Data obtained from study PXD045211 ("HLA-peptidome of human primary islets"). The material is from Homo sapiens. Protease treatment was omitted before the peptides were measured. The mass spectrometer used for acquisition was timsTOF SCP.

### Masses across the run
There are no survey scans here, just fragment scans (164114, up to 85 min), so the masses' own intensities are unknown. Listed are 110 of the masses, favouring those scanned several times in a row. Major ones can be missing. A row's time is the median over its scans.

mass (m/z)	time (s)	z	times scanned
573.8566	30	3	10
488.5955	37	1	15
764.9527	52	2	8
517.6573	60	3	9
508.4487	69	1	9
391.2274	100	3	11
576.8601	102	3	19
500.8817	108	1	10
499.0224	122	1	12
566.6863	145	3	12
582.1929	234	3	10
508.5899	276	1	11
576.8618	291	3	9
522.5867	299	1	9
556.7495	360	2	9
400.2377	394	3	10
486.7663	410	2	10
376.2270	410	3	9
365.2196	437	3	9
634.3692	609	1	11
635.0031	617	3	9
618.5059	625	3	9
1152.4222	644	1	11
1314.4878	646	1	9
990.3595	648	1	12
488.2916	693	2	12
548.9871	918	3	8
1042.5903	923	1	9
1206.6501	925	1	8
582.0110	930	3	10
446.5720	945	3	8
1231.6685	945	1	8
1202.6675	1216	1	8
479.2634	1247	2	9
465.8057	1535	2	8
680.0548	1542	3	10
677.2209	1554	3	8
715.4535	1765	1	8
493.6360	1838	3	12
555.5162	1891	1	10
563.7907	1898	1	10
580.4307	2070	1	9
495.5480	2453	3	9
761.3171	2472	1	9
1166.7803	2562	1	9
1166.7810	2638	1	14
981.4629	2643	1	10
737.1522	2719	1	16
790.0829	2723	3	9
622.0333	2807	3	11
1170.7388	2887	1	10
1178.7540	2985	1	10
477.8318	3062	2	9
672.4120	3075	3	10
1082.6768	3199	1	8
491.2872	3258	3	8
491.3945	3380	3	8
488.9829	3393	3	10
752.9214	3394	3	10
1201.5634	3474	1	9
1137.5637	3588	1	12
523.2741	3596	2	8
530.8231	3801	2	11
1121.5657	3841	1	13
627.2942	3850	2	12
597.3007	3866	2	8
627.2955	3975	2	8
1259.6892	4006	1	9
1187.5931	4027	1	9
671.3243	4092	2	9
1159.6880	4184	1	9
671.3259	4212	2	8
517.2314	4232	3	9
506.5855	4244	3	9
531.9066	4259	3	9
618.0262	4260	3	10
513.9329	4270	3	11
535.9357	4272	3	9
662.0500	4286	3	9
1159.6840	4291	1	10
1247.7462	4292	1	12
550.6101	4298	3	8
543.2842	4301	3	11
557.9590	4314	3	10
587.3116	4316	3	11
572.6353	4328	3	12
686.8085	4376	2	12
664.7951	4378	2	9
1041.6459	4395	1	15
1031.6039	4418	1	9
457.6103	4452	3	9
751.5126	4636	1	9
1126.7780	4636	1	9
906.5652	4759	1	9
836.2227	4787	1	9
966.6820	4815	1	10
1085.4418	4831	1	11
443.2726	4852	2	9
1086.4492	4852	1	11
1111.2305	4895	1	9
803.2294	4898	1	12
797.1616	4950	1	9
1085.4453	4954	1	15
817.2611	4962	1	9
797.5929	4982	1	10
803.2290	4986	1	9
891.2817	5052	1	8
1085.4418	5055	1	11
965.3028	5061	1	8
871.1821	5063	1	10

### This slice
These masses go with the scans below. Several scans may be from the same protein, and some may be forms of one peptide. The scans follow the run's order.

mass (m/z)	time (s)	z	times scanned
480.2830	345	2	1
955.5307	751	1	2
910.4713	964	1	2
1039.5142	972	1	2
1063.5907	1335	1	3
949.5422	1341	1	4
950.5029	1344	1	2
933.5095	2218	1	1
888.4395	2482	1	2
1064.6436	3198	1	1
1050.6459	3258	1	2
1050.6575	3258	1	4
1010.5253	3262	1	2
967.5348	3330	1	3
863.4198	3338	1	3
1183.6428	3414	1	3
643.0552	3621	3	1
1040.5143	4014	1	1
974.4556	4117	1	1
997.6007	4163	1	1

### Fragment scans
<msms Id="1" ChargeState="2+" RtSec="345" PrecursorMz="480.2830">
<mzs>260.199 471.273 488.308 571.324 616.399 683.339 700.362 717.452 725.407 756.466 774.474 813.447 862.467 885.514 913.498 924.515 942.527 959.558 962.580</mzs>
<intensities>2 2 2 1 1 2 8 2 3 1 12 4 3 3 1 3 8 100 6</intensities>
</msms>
Ion assignments: 260.199 = y2 +IK, 488.308 = y4 +VE, 616.399 = y5 +K, 717.452 = y6 +T, 774.474 = y7 +G, 571.324 = b6, 700.362 = b7 +E, 813.447 = b8 +I, 756.466 = y7-H2O, 885.514 = y8-NH3, 683.339 = b7-NH3, 471.273 = prec-H2O(2+), 959.558 = prec
Assignment: GQGTKVEIK
Estimated probability: 99%

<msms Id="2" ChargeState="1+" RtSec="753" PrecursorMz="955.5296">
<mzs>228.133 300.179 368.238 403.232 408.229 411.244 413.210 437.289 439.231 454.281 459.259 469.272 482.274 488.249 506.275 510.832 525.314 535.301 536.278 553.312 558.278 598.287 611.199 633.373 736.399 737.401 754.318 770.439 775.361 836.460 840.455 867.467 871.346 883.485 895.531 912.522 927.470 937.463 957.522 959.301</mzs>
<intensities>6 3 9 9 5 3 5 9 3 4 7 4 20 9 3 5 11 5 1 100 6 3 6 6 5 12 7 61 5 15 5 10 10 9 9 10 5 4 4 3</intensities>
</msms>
Ion assignments: 403.232 = y4, 770.439 = y8, 411.244 = b4, 482.274 = b5 +A, 553.312 = b6 +A, 737.401 = b8 +PS, 836.460 = b9 +V, 535.301 = b6-H2O, 536.278 = b6-NH3, 454.281 = a5, 525.314 = a6
Assignment: GQPKAAPSVT
Estimated probability: 99%

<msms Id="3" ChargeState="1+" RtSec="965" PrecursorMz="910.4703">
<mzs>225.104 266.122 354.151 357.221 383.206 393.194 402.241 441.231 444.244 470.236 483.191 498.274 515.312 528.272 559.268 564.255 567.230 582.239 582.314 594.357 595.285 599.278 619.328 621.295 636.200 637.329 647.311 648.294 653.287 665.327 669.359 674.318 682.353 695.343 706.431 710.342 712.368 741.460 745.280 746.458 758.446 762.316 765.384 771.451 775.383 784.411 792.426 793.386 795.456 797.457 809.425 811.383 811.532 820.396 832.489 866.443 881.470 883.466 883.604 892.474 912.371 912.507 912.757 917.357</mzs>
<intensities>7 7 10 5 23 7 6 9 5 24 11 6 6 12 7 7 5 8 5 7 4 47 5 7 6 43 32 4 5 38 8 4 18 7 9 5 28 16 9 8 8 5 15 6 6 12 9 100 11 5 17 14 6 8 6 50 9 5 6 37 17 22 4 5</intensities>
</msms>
Ion assignments: 383.206 = y3 +HQV, 470.236 = y4 +S, 599.278 = y5 +E, 712.368 = y6 +I, 809.425 = y7 +P, 441.231 = b4, 528.272 = b5 +S, 665.327 = b6 +H, 793.386 = b7 +Q, 695.343 = y6-NH3, 647.311 = b6-H2O, 775.383 = b7-H2O, 637.329 = a6, 765.384 = a7, 266.122 = int. HQ
Assignment: TPIESHQV
Estimated probability: 99%

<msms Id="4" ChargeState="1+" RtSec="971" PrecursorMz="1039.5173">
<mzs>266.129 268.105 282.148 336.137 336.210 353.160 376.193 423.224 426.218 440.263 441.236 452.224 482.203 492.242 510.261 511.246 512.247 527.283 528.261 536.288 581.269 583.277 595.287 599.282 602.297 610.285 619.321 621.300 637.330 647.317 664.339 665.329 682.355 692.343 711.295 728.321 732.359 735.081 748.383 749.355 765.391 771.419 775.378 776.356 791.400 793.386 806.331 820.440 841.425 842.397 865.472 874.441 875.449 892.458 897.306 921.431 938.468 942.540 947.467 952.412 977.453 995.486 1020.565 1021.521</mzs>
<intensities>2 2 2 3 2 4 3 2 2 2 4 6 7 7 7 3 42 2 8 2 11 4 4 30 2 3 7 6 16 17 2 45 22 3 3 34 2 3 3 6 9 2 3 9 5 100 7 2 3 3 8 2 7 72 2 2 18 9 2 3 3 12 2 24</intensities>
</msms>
Relative to scan 3, the neutral mass is about 129.05 Da heavier. The peaks in common include that scan's b4, b5, b6 and b7. Shifted by that mass: scan 3's y3 to 512.247 (y4 here), y4 to 599.282 (y5 here), y5 to 728.321 (y6 here), y7 to 938.468 (y8 here).
Ion assignments: 512.247 = y4, 599.282 = y5 +S, 728.321 = y6 +E, 938.468 = y8 +PI, 441.236 = b4, 528.261 = b5 +S, 665.329 = b6 +H, 793.386 = b7 +Q, 892.458 = b8 +V, 581.269 = y5-H2O, 711.295 = y6-NH3, 921.431 = y8-NH3, 423.224 = b4-H2O, 510.261 = b5-H2O, 647.317 = b6-H2O, 775.378 = b7-H2O, 776.356 = b7-NH3, 874.441 = b8-H2O, 637.330 = a6, 765.391 = a7, 266.129 = int. HQ, 353.160 = int. SHQ, 452.224 = int. SHQV, 482.203 = int. ESHQ, 692.343 = int. PIESHQ
Assignment: TPIESHQVE
Estimated probability: 99%

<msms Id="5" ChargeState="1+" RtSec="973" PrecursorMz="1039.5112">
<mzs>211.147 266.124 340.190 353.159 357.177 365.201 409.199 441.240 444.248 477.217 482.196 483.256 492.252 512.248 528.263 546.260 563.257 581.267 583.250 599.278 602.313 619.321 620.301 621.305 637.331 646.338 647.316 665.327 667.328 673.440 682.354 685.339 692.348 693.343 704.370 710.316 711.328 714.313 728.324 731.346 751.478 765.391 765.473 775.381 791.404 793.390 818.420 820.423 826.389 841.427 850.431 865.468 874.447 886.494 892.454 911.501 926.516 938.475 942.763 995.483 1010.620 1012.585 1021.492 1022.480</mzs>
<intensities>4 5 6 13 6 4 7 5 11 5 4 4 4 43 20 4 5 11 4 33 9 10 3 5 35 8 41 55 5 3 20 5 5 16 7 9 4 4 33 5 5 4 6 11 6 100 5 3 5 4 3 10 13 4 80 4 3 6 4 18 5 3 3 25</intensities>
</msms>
The same precursor as scan 4 and at about the same time. The peaks in common include scan 4's b5, b6, b7, b8, y4, y5, y6 and y8.
Ion assignments: 512.248 = y4, 599.278 = y5 +S, 728.324 = y6 +E, 841.427 = y7 +I, 938.475 = y8 +P, 441.240 = b4, 528.263 = b5 +S, 665.327 = b6 +H, 793.390 = b7 +Q, 892.454 = b8 +V, 357.177 = y3-H2O, 581.267 = y5-H2O, 710.316 = y6-H2O, 647.316 = b6-H2O, 775.381 = b7-H2O, 874.447 = b8-H2O, 637.331 = a6, 765.391 = a7, 1021.492 = prec-H2O, 1022.480 = prec-NH3, 211.147 = int. PI, 266.124 = int. HQ, 340.190 = int. PIE, 353.159 = int. SHQ, 482.196 = int. ESHQ, 692.348 = int. PIESHQ, 711.328 = y6-H2O 13C
Assignment: TPIESHQVE
Estimated probability: 99%

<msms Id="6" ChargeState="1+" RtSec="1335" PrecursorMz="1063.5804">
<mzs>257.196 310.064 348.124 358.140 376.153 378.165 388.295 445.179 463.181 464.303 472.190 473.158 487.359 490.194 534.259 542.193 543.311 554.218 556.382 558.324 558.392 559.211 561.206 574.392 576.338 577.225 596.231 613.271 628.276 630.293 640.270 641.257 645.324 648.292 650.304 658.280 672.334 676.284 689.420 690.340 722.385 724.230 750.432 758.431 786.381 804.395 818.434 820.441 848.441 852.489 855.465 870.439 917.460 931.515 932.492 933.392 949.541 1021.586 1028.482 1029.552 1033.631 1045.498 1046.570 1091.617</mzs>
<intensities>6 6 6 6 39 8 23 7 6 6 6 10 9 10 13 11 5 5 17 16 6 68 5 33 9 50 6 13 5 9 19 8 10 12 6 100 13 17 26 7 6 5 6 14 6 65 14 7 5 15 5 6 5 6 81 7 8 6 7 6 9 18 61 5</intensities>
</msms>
Ion assignments: 388.295 = y3 +KKI, 487.359 = y4 +V, 574.392 = y5 +S, 689.420 = y6 +D, 852.489 = y7 +Y, 949.541 = y8 +P, 490.194 = b4, 577.225 = b5 +S, 676.284 = b6 +V, 804.395 = b7 +K, 932.492 = b8 +K, 556.382 = y5-H2O, 931.515 = y8-H2O, 472.190 = b4-H2O, 473.158 = b4-NH3, 559.211 = b5-H2O, 658.280 = b6-H2O, 786.381 = b7-H2O, 648.292 = a6, 1046.570 = prec-NH3, 257.196 = int. KK, 376.153 = int. PYD, 463.181 = int. PYDS, 690.340 = int. PYDSVK
Assignment: NPYDSVKKI
Estimated probability: 99%

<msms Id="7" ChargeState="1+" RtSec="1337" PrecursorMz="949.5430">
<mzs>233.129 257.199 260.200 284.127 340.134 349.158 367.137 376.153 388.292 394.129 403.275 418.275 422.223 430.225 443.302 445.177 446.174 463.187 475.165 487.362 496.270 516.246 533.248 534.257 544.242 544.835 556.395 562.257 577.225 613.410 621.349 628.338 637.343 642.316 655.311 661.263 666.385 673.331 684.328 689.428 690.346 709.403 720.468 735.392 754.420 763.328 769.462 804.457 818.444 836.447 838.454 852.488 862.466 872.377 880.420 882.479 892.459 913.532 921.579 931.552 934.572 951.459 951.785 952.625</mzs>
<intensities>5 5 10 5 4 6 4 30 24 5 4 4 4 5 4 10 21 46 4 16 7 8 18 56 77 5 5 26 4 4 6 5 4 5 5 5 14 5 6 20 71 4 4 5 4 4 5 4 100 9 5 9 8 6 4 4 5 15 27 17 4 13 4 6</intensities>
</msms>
Compared with scan 6, this peptide measures about 114.04 Da lighter. Shared peaks include that scan's y3, y4, y6 and y7. Moved by the same mass: that scan's b4 to 376.153 (b3 here), b5 to 463.187 (b4 here), b6 to 562.257 (b5 here), b7 to 690.346 (b6 here), b8 to 818.444 (b7 here).
Ion assignments: 260.200 = y2 +KI, 388.292 = y3 +K, 487.362 = y4 +V, 689.428 = y6 +DS, 852.488 = y7 +Y, 376.153 = b3 +PYD, 463.187 = b4 +S, 562.257 = b5 +V, 690.346 = b6 +K, 818.444 = b7 +K, 556.395 = y5-H2O, 445.177 = b4-H2O, 544.242 = b5-H2O, 673.331 = b6-NH3, 233.129 = a2, 534.257 = a5, 931.552 = prec-H2O, 257.199 = int. KK, 443.302 = int. SVKK
Assignment: PYDSVKKI
Estimated probability: 99%

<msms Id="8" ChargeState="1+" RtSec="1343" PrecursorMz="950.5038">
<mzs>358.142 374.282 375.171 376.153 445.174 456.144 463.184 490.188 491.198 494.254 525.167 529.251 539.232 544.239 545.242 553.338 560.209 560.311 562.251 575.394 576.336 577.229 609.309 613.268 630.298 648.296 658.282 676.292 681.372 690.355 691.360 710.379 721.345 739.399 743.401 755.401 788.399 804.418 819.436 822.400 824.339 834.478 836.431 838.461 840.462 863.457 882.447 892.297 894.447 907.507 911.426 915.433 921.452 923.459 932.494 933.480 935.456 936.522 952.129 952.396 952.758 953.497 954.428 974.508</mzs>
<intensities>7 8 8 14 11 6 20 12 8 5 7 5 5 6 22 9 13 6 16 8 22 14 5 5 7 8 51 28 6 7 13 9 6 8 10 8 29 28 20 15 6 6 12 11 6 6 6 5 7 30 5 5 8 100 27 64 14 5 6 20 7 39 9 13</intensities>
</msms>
Relative to scan 6, this peptide measures about 113.08 Da lighter. Shared peaks include that scan's b4, b5 and b6. Shifted by that mass: that scan's y4 to 374.282 (y3 here), y6 to 576.336 (y5 here), y7 to 739.399 (y6 here).
Ion assignments: 374.282 = y3 +VKK, 576.336 = y5 +DS, 739.399 = y6 +Y, 836.431 = y7 +P, 375.171 = b3 +NPY, 490.188 = b4 +D, 577.229 = b5 +S, 676.292 = b6 +V, 804.418 = b7 +K, 819.436 = y7-NH3, 560.209 = b5-NH3, 658.282 = b6-H2O, 648.296 = a6, 932.494 = prec-H2O, 933.480 = prec-NH3, 376.153 = int. PYD, 463.184 = int. PYDS, 562.251 = int. PYDSV, 690.355 = int. PYDSVK, 491.198 = b4 13C
Assignment: NPYDSVKK
Estimated probability: 99%

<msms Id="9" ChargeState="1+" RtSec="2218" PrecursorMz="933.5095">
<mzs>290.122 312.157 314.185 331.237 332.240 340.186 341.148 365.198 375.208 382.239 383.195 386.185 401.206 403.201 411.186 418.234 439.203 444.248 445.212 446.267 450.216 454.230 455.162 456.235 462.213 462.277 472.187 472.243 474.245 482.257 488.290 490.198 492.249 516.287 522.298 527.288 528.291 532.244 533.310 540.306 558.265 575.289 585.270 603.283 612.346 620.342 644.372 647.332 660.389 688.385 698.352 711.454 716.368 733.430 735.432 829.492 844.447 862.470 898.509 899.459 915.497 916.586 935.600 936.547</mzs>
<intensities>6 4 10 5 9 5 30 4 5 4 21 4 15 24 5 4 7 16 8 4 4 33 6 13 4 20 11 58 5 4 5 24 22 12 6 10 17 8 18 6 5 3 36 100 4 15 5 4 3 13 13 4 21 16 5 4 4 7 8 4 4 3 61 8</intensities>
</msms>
Ion assignments: 331.237 = y3 +LKA, 462.277 = y4 +M, 533.310 = y5 +A, 620.342 = y6 +S, 733.430 = y7 +I, 862.470 = y8 +E, 401.206 = b4, 472.243 = b5 +A, 603.283 = b6 +M, 716.368 = b7 +L, 844.447 = b8 +K, 516.287 = y5-NH3, 383.195 = b4-H2O, 454.230 = b5-H2O, 585.270 = b6-H2O, 698.352 = b7-H2O, 444.248 = a5, 575.289 = a6, 915.497 = prec-H2O, 290.122 = int. SAM, 403.201 = int. ISAM
Assignment: AEISAMLKA
Estimated probability: 99%

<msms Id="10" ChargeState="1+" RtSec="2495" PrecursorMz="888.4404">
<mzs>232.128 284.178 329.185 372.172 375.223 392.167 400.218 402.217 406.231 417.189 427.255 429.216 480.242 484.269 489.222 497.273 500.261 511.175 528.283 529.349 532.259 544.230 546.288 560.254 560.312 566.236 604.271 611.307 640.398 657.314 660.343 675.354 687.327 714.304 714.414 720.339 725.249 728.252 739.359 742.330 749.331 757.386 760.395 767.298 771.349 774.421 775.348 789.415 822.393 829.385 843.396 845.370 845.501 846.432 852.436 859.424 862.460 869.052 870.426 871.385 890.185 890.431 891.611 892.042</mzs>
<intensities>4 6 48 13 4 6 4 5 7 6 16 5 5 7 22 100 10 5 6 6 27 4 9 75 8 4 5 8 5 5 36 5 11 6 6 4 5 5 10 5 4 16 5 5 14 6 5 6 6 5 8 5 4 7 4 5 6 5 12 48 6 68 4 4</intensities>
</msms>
Ion assignments: 232.128 = y2 +NV, 329.185 = y3 +P, 400.218 = y4 +A, 497.273 = y5 +P, 660.343 = y6 +Y, 757.386 = y7 +P, 392.167 = b3 +MPY, 489.222 = b4 +P, 560.254 = b5 +A, 657.314 = b6 +P, 771.349 = b7 +N, 480.242 = y5-NH3, 532.259 = a5, 870.426 = prec-H2O, 871.385 = prec-NH3, 429.216 = int. PYPA
Assignment: MPYPAPNV
Estimated probability: 99%

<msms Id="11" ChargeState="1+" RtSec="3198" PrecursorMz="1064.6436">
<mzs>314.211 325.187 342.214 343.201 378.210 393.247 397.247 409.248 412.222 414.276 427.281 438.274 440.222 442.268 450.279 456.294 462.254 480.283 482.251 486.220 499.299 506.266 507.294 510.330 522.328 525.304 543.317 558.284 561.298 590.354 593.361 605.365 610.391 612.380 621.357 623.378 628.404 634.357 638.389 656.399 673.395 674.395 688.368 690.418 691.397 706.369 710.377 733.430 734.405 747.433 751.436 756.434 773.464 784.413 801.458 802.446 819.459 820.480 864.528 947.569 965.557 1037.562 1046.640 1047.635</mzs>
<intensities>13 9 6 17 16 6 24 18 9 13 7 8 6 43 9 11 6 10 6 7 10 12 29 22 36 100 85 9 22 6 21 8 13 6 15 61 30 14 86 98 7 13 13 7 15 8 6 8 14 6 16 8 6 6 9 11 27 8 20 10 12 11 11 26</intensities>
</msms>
Ion assignments: 409.248 = y3 +YKV, 522.328 = y4 +L, 623.378 = y5 +T, 751.436 = y6 +Q, 864.528 = y7 +L, 314.211 = b3 +SLL, 442.268 = b4 +Q, 543.317 = b5 +T, 656.399 = b6 +L, 819.459 = b7 +Y, 947.569 = b8 +K, 605.365 = y5-H2O, 733.430 = y6-H2O, 734.405 = y6-NH3, 525.304 = b5-H2O, 638.389 = b6-H2O, 801.458 = b7-H2O, 802.446 = b7-NH3, 414.276 = a4, 628.404 = a6, 1046.640 = prec-H2O, 1047.635 = prec-NH3, 325.187 = int. LQT-H2O, 343.201 = int. LQT, 378.210 = int. TLY, 506.266 = int. QTLY
Assignment: SLLQTLYKV
Estimated probability: 99%

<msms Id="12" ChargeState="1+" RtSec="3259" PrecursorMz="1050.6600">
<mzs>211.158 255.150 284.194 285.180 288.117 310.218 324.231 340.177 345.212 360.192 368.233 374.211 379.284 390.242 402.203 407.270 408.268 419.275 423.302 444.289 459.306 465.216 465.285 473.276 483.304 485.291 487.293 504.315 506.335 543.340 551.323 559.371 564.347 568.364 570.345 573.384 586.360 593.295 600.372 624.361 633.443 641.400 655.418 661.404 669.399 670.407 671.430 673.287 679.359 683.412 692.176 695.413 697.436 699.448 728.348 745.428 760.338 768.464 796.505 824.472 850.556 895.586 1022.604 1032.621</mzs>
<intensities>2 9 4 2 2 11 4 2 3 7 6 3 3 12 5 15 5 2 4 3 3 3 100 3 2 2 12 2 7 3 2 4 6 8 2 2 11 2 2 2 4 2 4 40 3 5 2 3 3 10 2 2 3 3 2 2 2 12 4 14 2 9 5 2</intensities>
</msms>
Ion assignments: 255.150 = y2 +VH, 368.233 = y3 +L, 465.285 = y4 +P, 564.347 = y5 +V, 661.404 = y6 +P, 824.472 = y7 +Y, 390.242 = b3 +LLY, 487.293 = b4 +P, 586.360 = b5 +V, 683.412 = b6 +P, 796.505 = b7 +L, 895.586 = b8 +V, 568.364 = b5-H2O, 459.306 = a4, 655.418 = a6, 1032.621 = prec-H2O, 310.218 = int. VPL, 360.192 = int. YPV, 374.211 = int. LYP, 407.270 = int. PVPL, 473.276 = int. LYPV, 506.335 = int. PVPLV, 408.268 = int. PVPL 13C
Assignment: LLYPVPLVH
Estimated probability: 90%

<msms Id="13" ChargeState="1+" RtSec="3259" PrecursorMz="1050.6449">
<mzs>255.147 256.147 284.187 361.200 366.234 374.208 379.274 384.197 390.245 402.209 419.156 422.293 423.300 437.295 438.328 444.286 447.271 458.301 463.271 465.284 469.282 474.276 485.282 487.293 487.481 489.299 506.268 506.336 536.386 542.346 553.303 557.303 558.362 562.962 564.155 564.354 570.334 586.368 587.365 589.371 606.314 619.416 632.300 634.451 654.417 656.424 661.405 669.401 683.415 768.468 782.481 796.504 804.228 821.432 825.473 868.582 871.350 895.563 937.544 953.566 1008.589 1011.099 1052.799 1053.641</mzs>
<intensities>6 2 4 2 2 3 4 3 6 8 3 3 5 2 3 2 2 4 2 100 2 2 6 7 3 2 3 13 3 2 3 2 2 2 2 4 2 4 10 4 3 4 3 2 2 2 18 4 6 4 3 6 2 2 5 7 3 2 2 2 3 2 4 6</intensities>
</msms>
The same precursor as scan 12 and at about the same time. Shared peaks include that scan's b4, b5, b6, b7, y2, y4, y5 and y6.
Ion assignments: 255.147 = y2 +VH, 465.284 = y4 +PL, 564.354 = y5 +V, 661.405 = y6 +P, 937.544 = y8 +LY, 390.245 = b3 +LLY, 487.293 = b4 +P, 586.368 = b5 +V, 683.415 = b6 +P, 796.504 = b7 +L, 895.563 = b8 +V, 447.271 = y4-H2O, 469.282 = b4-H2O, 558.362 = a5, 374.208 = int. LYP, 506.336 = int. PVPLV, 256.147 = y2 13C
Assignment: LLYPVPLVH
Estimated probability: 99%

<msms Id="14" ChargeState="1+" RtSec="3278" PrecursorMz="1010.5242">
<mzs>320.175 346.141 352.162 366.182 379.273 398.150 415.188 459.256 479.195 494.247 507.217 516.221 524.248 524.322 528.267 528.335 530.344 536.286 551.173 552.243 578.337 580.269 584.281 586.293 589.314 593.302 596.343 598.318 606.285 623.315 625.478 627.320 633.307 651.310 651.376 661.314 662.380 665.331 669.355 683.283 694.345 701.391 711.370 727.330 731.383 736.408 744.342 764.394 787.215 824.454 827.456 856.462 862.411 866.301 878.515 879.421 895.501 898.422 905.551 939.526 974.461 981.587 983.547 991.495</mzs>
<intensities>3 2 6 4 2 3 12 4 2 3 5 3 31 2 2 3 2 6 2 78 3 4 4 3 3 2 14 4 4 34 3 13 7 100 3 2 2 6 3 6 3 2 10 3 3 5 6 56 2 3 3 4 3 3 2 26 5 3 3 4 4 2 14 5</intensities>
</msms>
Ion assignments: 596.343 = y5, 711.370 = y6 +D, 824.454 = y7 +L, 895.501 = y8 +A, 415.188 = b4, 552.243 = b5 +H, 651.310 = b6 +V, 764.394 = b7 +I, 879.421 = b8 +D, 578.337 = y5-H2O, 633.307 = b6-H2O, 524.248 = a5, 623.315 = a6, 736.408 = a7, 352.162 = int. DHV, 366.182 = int. LDH
Assignment: DALDHVIDI
Estimated probability: 99%

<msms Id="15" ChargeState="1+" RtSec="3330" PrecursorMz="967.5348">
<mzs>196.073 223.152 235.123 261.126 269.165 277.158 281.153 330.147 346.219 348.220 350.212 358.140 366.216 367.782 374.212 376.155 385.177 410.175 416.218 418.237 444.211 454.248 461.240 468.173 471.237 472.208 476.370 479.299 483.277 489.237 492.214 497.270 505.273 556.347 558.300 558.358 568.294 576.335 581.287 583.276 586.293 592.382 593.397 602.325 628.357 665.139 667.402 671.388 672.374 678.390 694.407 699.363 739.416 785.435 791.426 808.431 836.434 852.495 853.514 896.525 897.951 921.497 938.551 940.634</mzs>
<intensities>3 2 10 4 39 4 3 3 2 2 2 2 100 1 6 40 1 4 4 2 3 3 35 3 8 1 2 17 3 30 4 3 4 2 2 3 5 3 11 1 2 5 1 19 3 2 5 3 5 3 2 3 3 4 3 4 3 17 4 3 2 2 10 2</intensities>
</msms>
Ion assignments: 269.165 = y2 +HI, 366.216 = y3 +P, 479.299 = y4 +L, 592.382 = y5 +L, 852.495 = y7 +PY, 376.155 = b3 +DPY, 489.237 = b4 +L, 602.325 = b5 +L, 699.363 = b6 +P, 836.434 = b7 +H, 471.237 = b4-H2O, 461.240 = a4, 671.388 = a6, 808.431 = a7, 235.123 = int. PH, 261.126 = int. PY, 277.158 = int. YL, 374.212 = int. PYL
Assignment: DPYLLPHI
Estimated probability: 99%

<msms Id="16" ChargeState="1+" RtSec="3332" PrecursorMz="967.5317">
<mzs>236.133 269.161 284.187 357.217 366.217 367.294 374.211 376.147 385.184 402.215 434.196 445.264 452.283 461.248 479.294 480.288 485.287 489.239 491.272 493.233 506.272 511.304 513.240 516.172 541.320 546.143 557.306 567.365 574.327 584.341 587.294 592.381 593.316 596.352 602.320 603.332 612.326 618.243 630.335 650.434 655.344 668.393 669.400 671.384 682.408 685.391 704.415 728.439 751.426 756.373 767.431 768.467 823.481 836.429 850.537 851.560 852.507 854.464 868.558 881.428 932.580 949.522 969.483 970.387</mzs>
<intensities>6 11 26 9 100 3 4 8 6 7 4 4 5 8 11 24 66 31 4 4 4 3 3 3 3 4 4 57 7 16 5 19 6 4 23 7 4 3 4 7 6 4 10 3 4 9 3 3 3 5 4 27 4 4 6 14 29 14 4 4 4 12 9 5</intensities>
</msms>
Same precursor as scan 15 and at about the same time. The peaks in common include scan 15's b4, b5, b7, y2, y3, y4, y5 and y7.
Ion assignments: 269.161 = y2 +HI, 366.217 = y3 +P, 479.294 = y4 +L, 592.381 = y5 +L, 852.507 = y7 +PY, 376.147 = b3 +DPY, 489.239 = b4 +L, 602.320 = b5 +L, 836.429 = b7 +PH, 574.327 = a5, 949.522 = prec-H2O, 374.211 = int. PYL, 584.341 = int. PYLLP, 603.332 = b5 13C
Assignment: DPYLLPHI
Estimated probability: 99%

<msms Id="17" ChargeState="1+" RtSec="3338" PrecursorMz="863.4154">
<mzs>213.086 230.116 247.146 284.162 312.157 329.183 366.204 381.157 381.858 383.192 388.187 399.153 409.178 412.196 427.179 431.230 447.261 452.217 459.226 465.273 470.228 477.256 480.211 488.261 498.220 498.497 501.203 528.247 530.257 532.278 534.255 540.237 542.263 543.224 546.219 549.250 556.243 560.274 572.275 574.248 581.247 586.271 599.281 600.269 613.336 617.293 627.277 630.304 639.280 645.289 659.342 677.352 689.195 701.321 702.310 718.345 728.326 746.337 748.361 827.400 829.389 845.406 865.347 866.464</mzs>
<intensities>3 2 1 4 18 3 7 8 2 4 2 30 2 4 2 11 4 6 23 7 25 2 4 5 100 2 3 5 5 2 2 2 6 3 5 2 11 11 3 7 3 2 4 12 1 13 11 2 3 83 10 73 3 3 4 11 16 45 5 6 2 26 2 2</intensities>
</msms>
Ion assignments: 366.204 = y3 +FTV, 465.273 = y4 +V, 677.352 = y6 +PD, 399.153 = b4, 498.220 = b5 +V, 645.289 = b6 +F, 746.337 = b7 +T, 447.261 = y4-H2O, 659.342 = y6-H2O, 480.211 = b5-H2O, 627.277 = b6-H2O, 728.326 = b7-H2O, 470.228 = a5, 617.293 = a6, 718.345 = a7, 845.406 = prec-H2O, 213.086 = int. PD, 247.146 = int. VF, 312.157 = int. PDV, 383.192 = int. APDV, 459.226 = int. PDVF, 560.274 = int. PDVFT
Assignment: DAPDVFTV
Estimated probability: 95%

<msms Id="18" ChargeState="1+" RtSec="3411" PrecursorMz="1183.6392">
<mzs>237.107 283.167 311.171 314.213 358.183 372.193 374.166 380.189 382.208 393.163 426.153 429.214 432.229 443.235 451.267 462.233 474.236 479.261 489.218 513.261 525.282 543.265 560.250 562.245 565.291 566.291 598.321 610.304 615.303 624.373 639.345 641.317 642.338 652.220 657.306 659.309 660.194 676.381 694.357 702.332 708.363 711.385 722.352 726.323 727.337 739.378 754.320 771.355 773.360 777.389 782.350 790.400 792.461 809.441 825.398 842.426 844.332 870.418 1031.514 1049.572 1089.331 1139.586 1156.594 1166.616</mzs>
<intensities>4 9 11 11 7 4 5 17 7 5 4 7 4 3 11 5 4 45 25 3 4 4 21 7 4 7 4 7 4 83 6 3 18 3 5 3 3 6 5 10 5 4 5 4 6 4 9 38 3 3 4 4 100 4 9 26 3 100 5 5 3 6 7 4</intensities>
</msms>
Compared with scan 10, the neutral mass is about 295.20 Da heavier. The peaks in common include scan 10's b4, b5, b6 and b7. Shifted by that mass: that scan's y3 to 624.373 (y6 here), y5 to 792.461 (y8 here).
Ion assignments: 624.373 = y6, 792.461 = y8 +PA, 489.218 = b4, 560.250 = b5 +A, 657.306 = b6 +P, 771.355 = b7 +N, 870.418 = b8 +V, 754.320 = b7-NH3, 842.426 = a8, 311.171 = int. PNV, 380.189 = int. PAPN, 382.208 = int. APNV, 429.214 = int. PYPA, 479.261 = int. PAPNV
Assignment: MPYPAPNVPVV
Estimated probability: 99%

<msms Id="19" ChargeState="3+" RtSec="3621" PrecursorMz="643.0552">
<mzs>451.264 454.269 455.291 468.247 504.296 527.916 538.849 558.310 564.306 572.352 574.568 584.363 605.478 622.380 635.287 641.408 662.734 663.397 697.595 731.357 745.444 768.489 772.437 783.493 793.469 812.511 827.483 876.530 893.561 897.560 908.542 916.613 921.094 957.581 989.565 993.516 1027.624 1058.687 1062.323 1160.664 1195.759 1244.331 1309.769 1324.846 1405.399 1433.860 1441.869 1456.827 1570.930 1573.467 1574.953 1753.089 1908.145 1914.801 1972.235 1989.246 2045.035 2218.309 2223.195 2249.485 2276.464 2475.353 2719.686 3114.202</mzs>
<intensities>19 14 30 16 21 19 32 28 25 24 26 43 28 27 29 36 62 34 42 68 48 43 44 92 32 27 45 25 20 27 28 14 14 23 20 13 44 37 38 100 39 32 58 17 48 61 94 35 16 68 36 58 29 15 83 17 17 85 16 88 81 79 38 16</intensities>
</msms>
Ion assignments: none
Assignment: none found

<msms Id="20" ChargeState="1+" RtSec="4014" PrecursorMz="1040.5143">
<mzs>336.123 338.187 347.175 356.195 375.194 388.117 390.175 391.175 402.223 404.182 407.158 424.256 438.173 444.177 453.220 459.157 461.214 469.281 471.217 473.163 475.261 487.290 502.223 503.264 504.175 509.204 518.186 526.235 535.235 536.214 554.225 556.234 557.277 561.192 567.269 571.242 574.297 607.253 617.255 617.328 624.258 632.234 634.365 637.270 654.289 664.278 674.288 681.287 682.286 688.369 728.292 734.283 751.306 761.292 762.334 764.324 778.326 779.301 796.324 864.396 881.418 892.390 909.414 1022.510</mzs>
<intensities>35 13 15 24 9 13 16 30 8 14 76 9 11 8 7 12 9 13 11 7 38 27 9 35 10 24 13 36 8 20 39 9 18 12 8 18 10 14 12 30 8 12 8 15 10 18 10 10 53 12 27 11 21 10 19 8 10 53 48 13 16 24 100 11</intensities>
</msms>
Ion assignments: 487.290 = y4, 634.365 = y5 +F, 336.123 = b3 +DGY, 407.158 = b4 +A, 554.225 = b5 +F, 682.286 = b6 +Q, 796.324 = b7 +N, 909.414 = b8 +L, 469.281 = y4-H2O, 617.328 = y5-NH3, 688.369 = y6-NH3, 536.214 = b5-H2O, 664.278 = b6-H2O, 778.326 = b7-H2O, 779.301 = b7-NH3, 892.390 = b8-NH3, 526.235 = a5, 654.289 = a6, 881.418 = a8, 1022.510 = prec-H2O, 347.175 = int. AFQ, 356.195 = int. QNL, 390.175 = int. FQN, 461.214 = int. AFQN, 503.264 = int. FQNL
Assignment: DGYAFQNLI
Estimated probability: 99%

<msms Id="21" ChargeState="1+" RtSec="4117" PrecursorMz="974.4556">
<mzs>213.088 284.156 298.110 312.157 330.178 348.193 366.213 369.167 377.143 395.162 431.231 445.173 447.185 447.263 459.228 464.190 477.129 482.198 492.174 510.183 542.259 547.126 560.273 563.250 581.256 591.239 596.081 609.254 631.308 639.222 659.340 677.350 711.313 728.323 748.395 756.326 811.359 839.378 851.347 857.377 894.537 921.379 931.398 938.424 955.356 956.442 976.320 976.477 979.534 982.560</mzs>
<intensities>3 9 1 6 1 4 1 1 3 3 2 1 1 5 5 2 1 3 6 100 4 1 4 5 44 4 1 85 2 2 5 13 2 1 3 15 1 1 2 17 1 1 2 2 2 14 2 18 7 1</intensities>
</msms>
Compared with scan 17, the neutral mass is about 111.04 Da heavier. Recurring here: scan 17's y3 and y6. Shifted by that mass: scan 17's b4 to 510.183 (b5 here), b5 to 609.254 (b6 here), b6 to 756.326 (b7 here), b7 to 857.377 (b8 here).
Ion assignments: 366.213 = y3 +FTV, 677.350 = y6 +PDV, 748.395 = y7 +A, 298.110 = b3 +(pyro)-QDA, 395.162 = b4 +P, 510.183 = b5 +D, 609.254 = b6 +V, 756.326 = b7 +F, 857.377 = b8 +T, 348.193 = y3-H2O, 447.263 = y4-H2O, 659.340 = y6-H2O, 377.143 = b4-H2O, 492.174 = b5-H2O, 591.239 = b6-H2O, 839.378 = b8-H2O, 482.198 = a5, 581.256 = a6, 728.323 = a7, 956.442 = prec-H2O, 213.088 = int. PD, 312.157 = int. PDV, 459.228 = int. PDVF, 560.273 = int. PDVFT
Assignment: (pyro)-QDAPDVFTV
Estimated probability: 99%

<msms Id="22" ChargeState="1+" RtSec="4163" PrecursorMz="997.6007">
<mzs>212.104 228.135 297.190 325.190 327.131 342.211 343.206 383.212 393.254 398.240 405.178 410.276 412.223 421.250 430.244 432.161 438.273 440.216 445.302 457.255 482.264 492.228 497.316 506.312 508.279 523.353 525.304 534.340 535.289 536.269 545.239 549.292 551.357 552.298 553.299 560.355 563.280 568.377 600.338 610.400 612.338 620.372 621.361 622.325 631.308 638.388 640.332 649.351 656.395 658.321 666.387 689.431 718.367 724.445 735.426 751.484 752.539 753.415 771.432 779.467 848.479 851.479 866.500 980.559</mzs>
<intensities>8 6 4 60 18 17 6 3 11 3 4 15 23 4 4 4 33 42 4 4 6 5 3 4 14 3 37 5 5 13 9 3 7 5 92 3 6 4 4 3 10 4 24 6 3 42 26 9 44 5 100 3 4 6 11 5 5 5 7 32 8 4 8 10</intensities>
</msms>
Ion assignments: 445.302 = y4, 656.395 = y6 +PN, 771.432 = y7 +D, 342.211 = b3 +LID, 553.299 = b5 +PN, 666.387 = b6 +I, 779.467 = b7 +L, 866.500 = b8 +S, 638.388 = y6-H2O, 753.415 = y7-H2O, 421.250 = b4-H2O, 535.289 = b5-H2O, 536.269 = b5-NH3, 649.351 = b6-NH3, 848.479 = b8-H2O, 525.304 = a5, 980.559 = prec-NH3, 212.104 = int. PN, 228.135 = int. NI, 325.190 = int. PNI, 327.131 = int. DPN, 438.273 = int. PNIL, 440.216 = int. IDPN
Assignment: LIDPNILSL
Estimated probability: 99%

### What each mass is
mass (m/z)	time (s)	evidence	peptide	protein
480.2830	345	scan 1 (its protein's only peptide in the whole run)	GQGTKVEIK	IGKJ1 (rests on one peptide)
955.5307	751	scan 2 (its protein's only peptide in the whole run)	GQPKAAPSVT	IGLC2 (or a close relative) (rests on one peptide)
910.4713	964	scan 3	TPIESHQV	IAPP
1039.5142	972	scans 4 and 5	TPIESHQVE	IAPP
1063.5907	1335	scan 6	NPYDSVKKI	UBD
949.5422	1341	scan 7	PYDSVKKI	UBD
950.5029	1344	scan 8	NPYDSVKK	UBD
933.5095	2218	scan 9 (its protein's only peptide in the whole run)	AEISAMLKA	POP1 (rests on one peptide)
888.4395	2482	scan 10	MPYPAPNV	NUMB
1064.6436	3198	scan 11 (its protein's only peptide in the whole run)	SLLQTLYKV	RANGAP1 (rests on one peptide)
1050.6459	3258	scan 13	LLYPVPLVH	KIF1A
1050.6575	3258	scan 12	LLYPVPLVH	KIF1A
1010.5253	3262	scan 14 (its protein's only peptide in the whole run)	DALDHVIDI	FBXW5 (rests on one peptide)
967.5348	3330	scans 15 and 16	DPYLLPHI	TLK2
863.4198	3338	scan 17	DAPDVFTV	PARP4
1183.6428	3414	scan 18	MPYPAPNVPVV	NUMB
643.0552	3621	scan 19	unlabelled	-
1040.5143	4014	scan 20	DGYAFQNLI	TLK2
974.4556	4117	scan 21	(pyro)-QDAPDVFTV	PARP4
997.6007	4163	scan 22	LIDPNILSL	KIF1A

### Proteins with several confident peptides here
- Scans 3, 4 and 5: 2 peptides of Islet amyloid polypeptide (IAPP, P10997). These scans cover residues 23-31 of its 89 residues.
- Scans 6, 7 and 8: 3 peptides of Ubiquitin D (UBD, O15205). These scans cover residues 25-33 of its 165 residues.
- Scans 10 and 18: 2 peptides of Protein numb homolog (NUMB, P49757). These scans cover residues 517-527 of its 651 residues.
- Scans 12, 13 and 22: 2 peptides of Kinesin-like protein KIF1A (KIF1A, Q12756). These scans cover residues 860-868 and 1212-1220 of its 1690 residues.
- Scans 15, 16 and 20: 2 peptides of Serine/threonine-protein kinase tousled-like 2 (TLK2, Q86UE8). These scans cover residues 314-322 and 738-745 of its 772 residues.
- Scans 17 and 21: 2 peptides of Protein mono-ADP-ribosyltransferase PARP4 (PARP4, Q9UKK3). These scans cover residues 708-716 of its 1724 residues.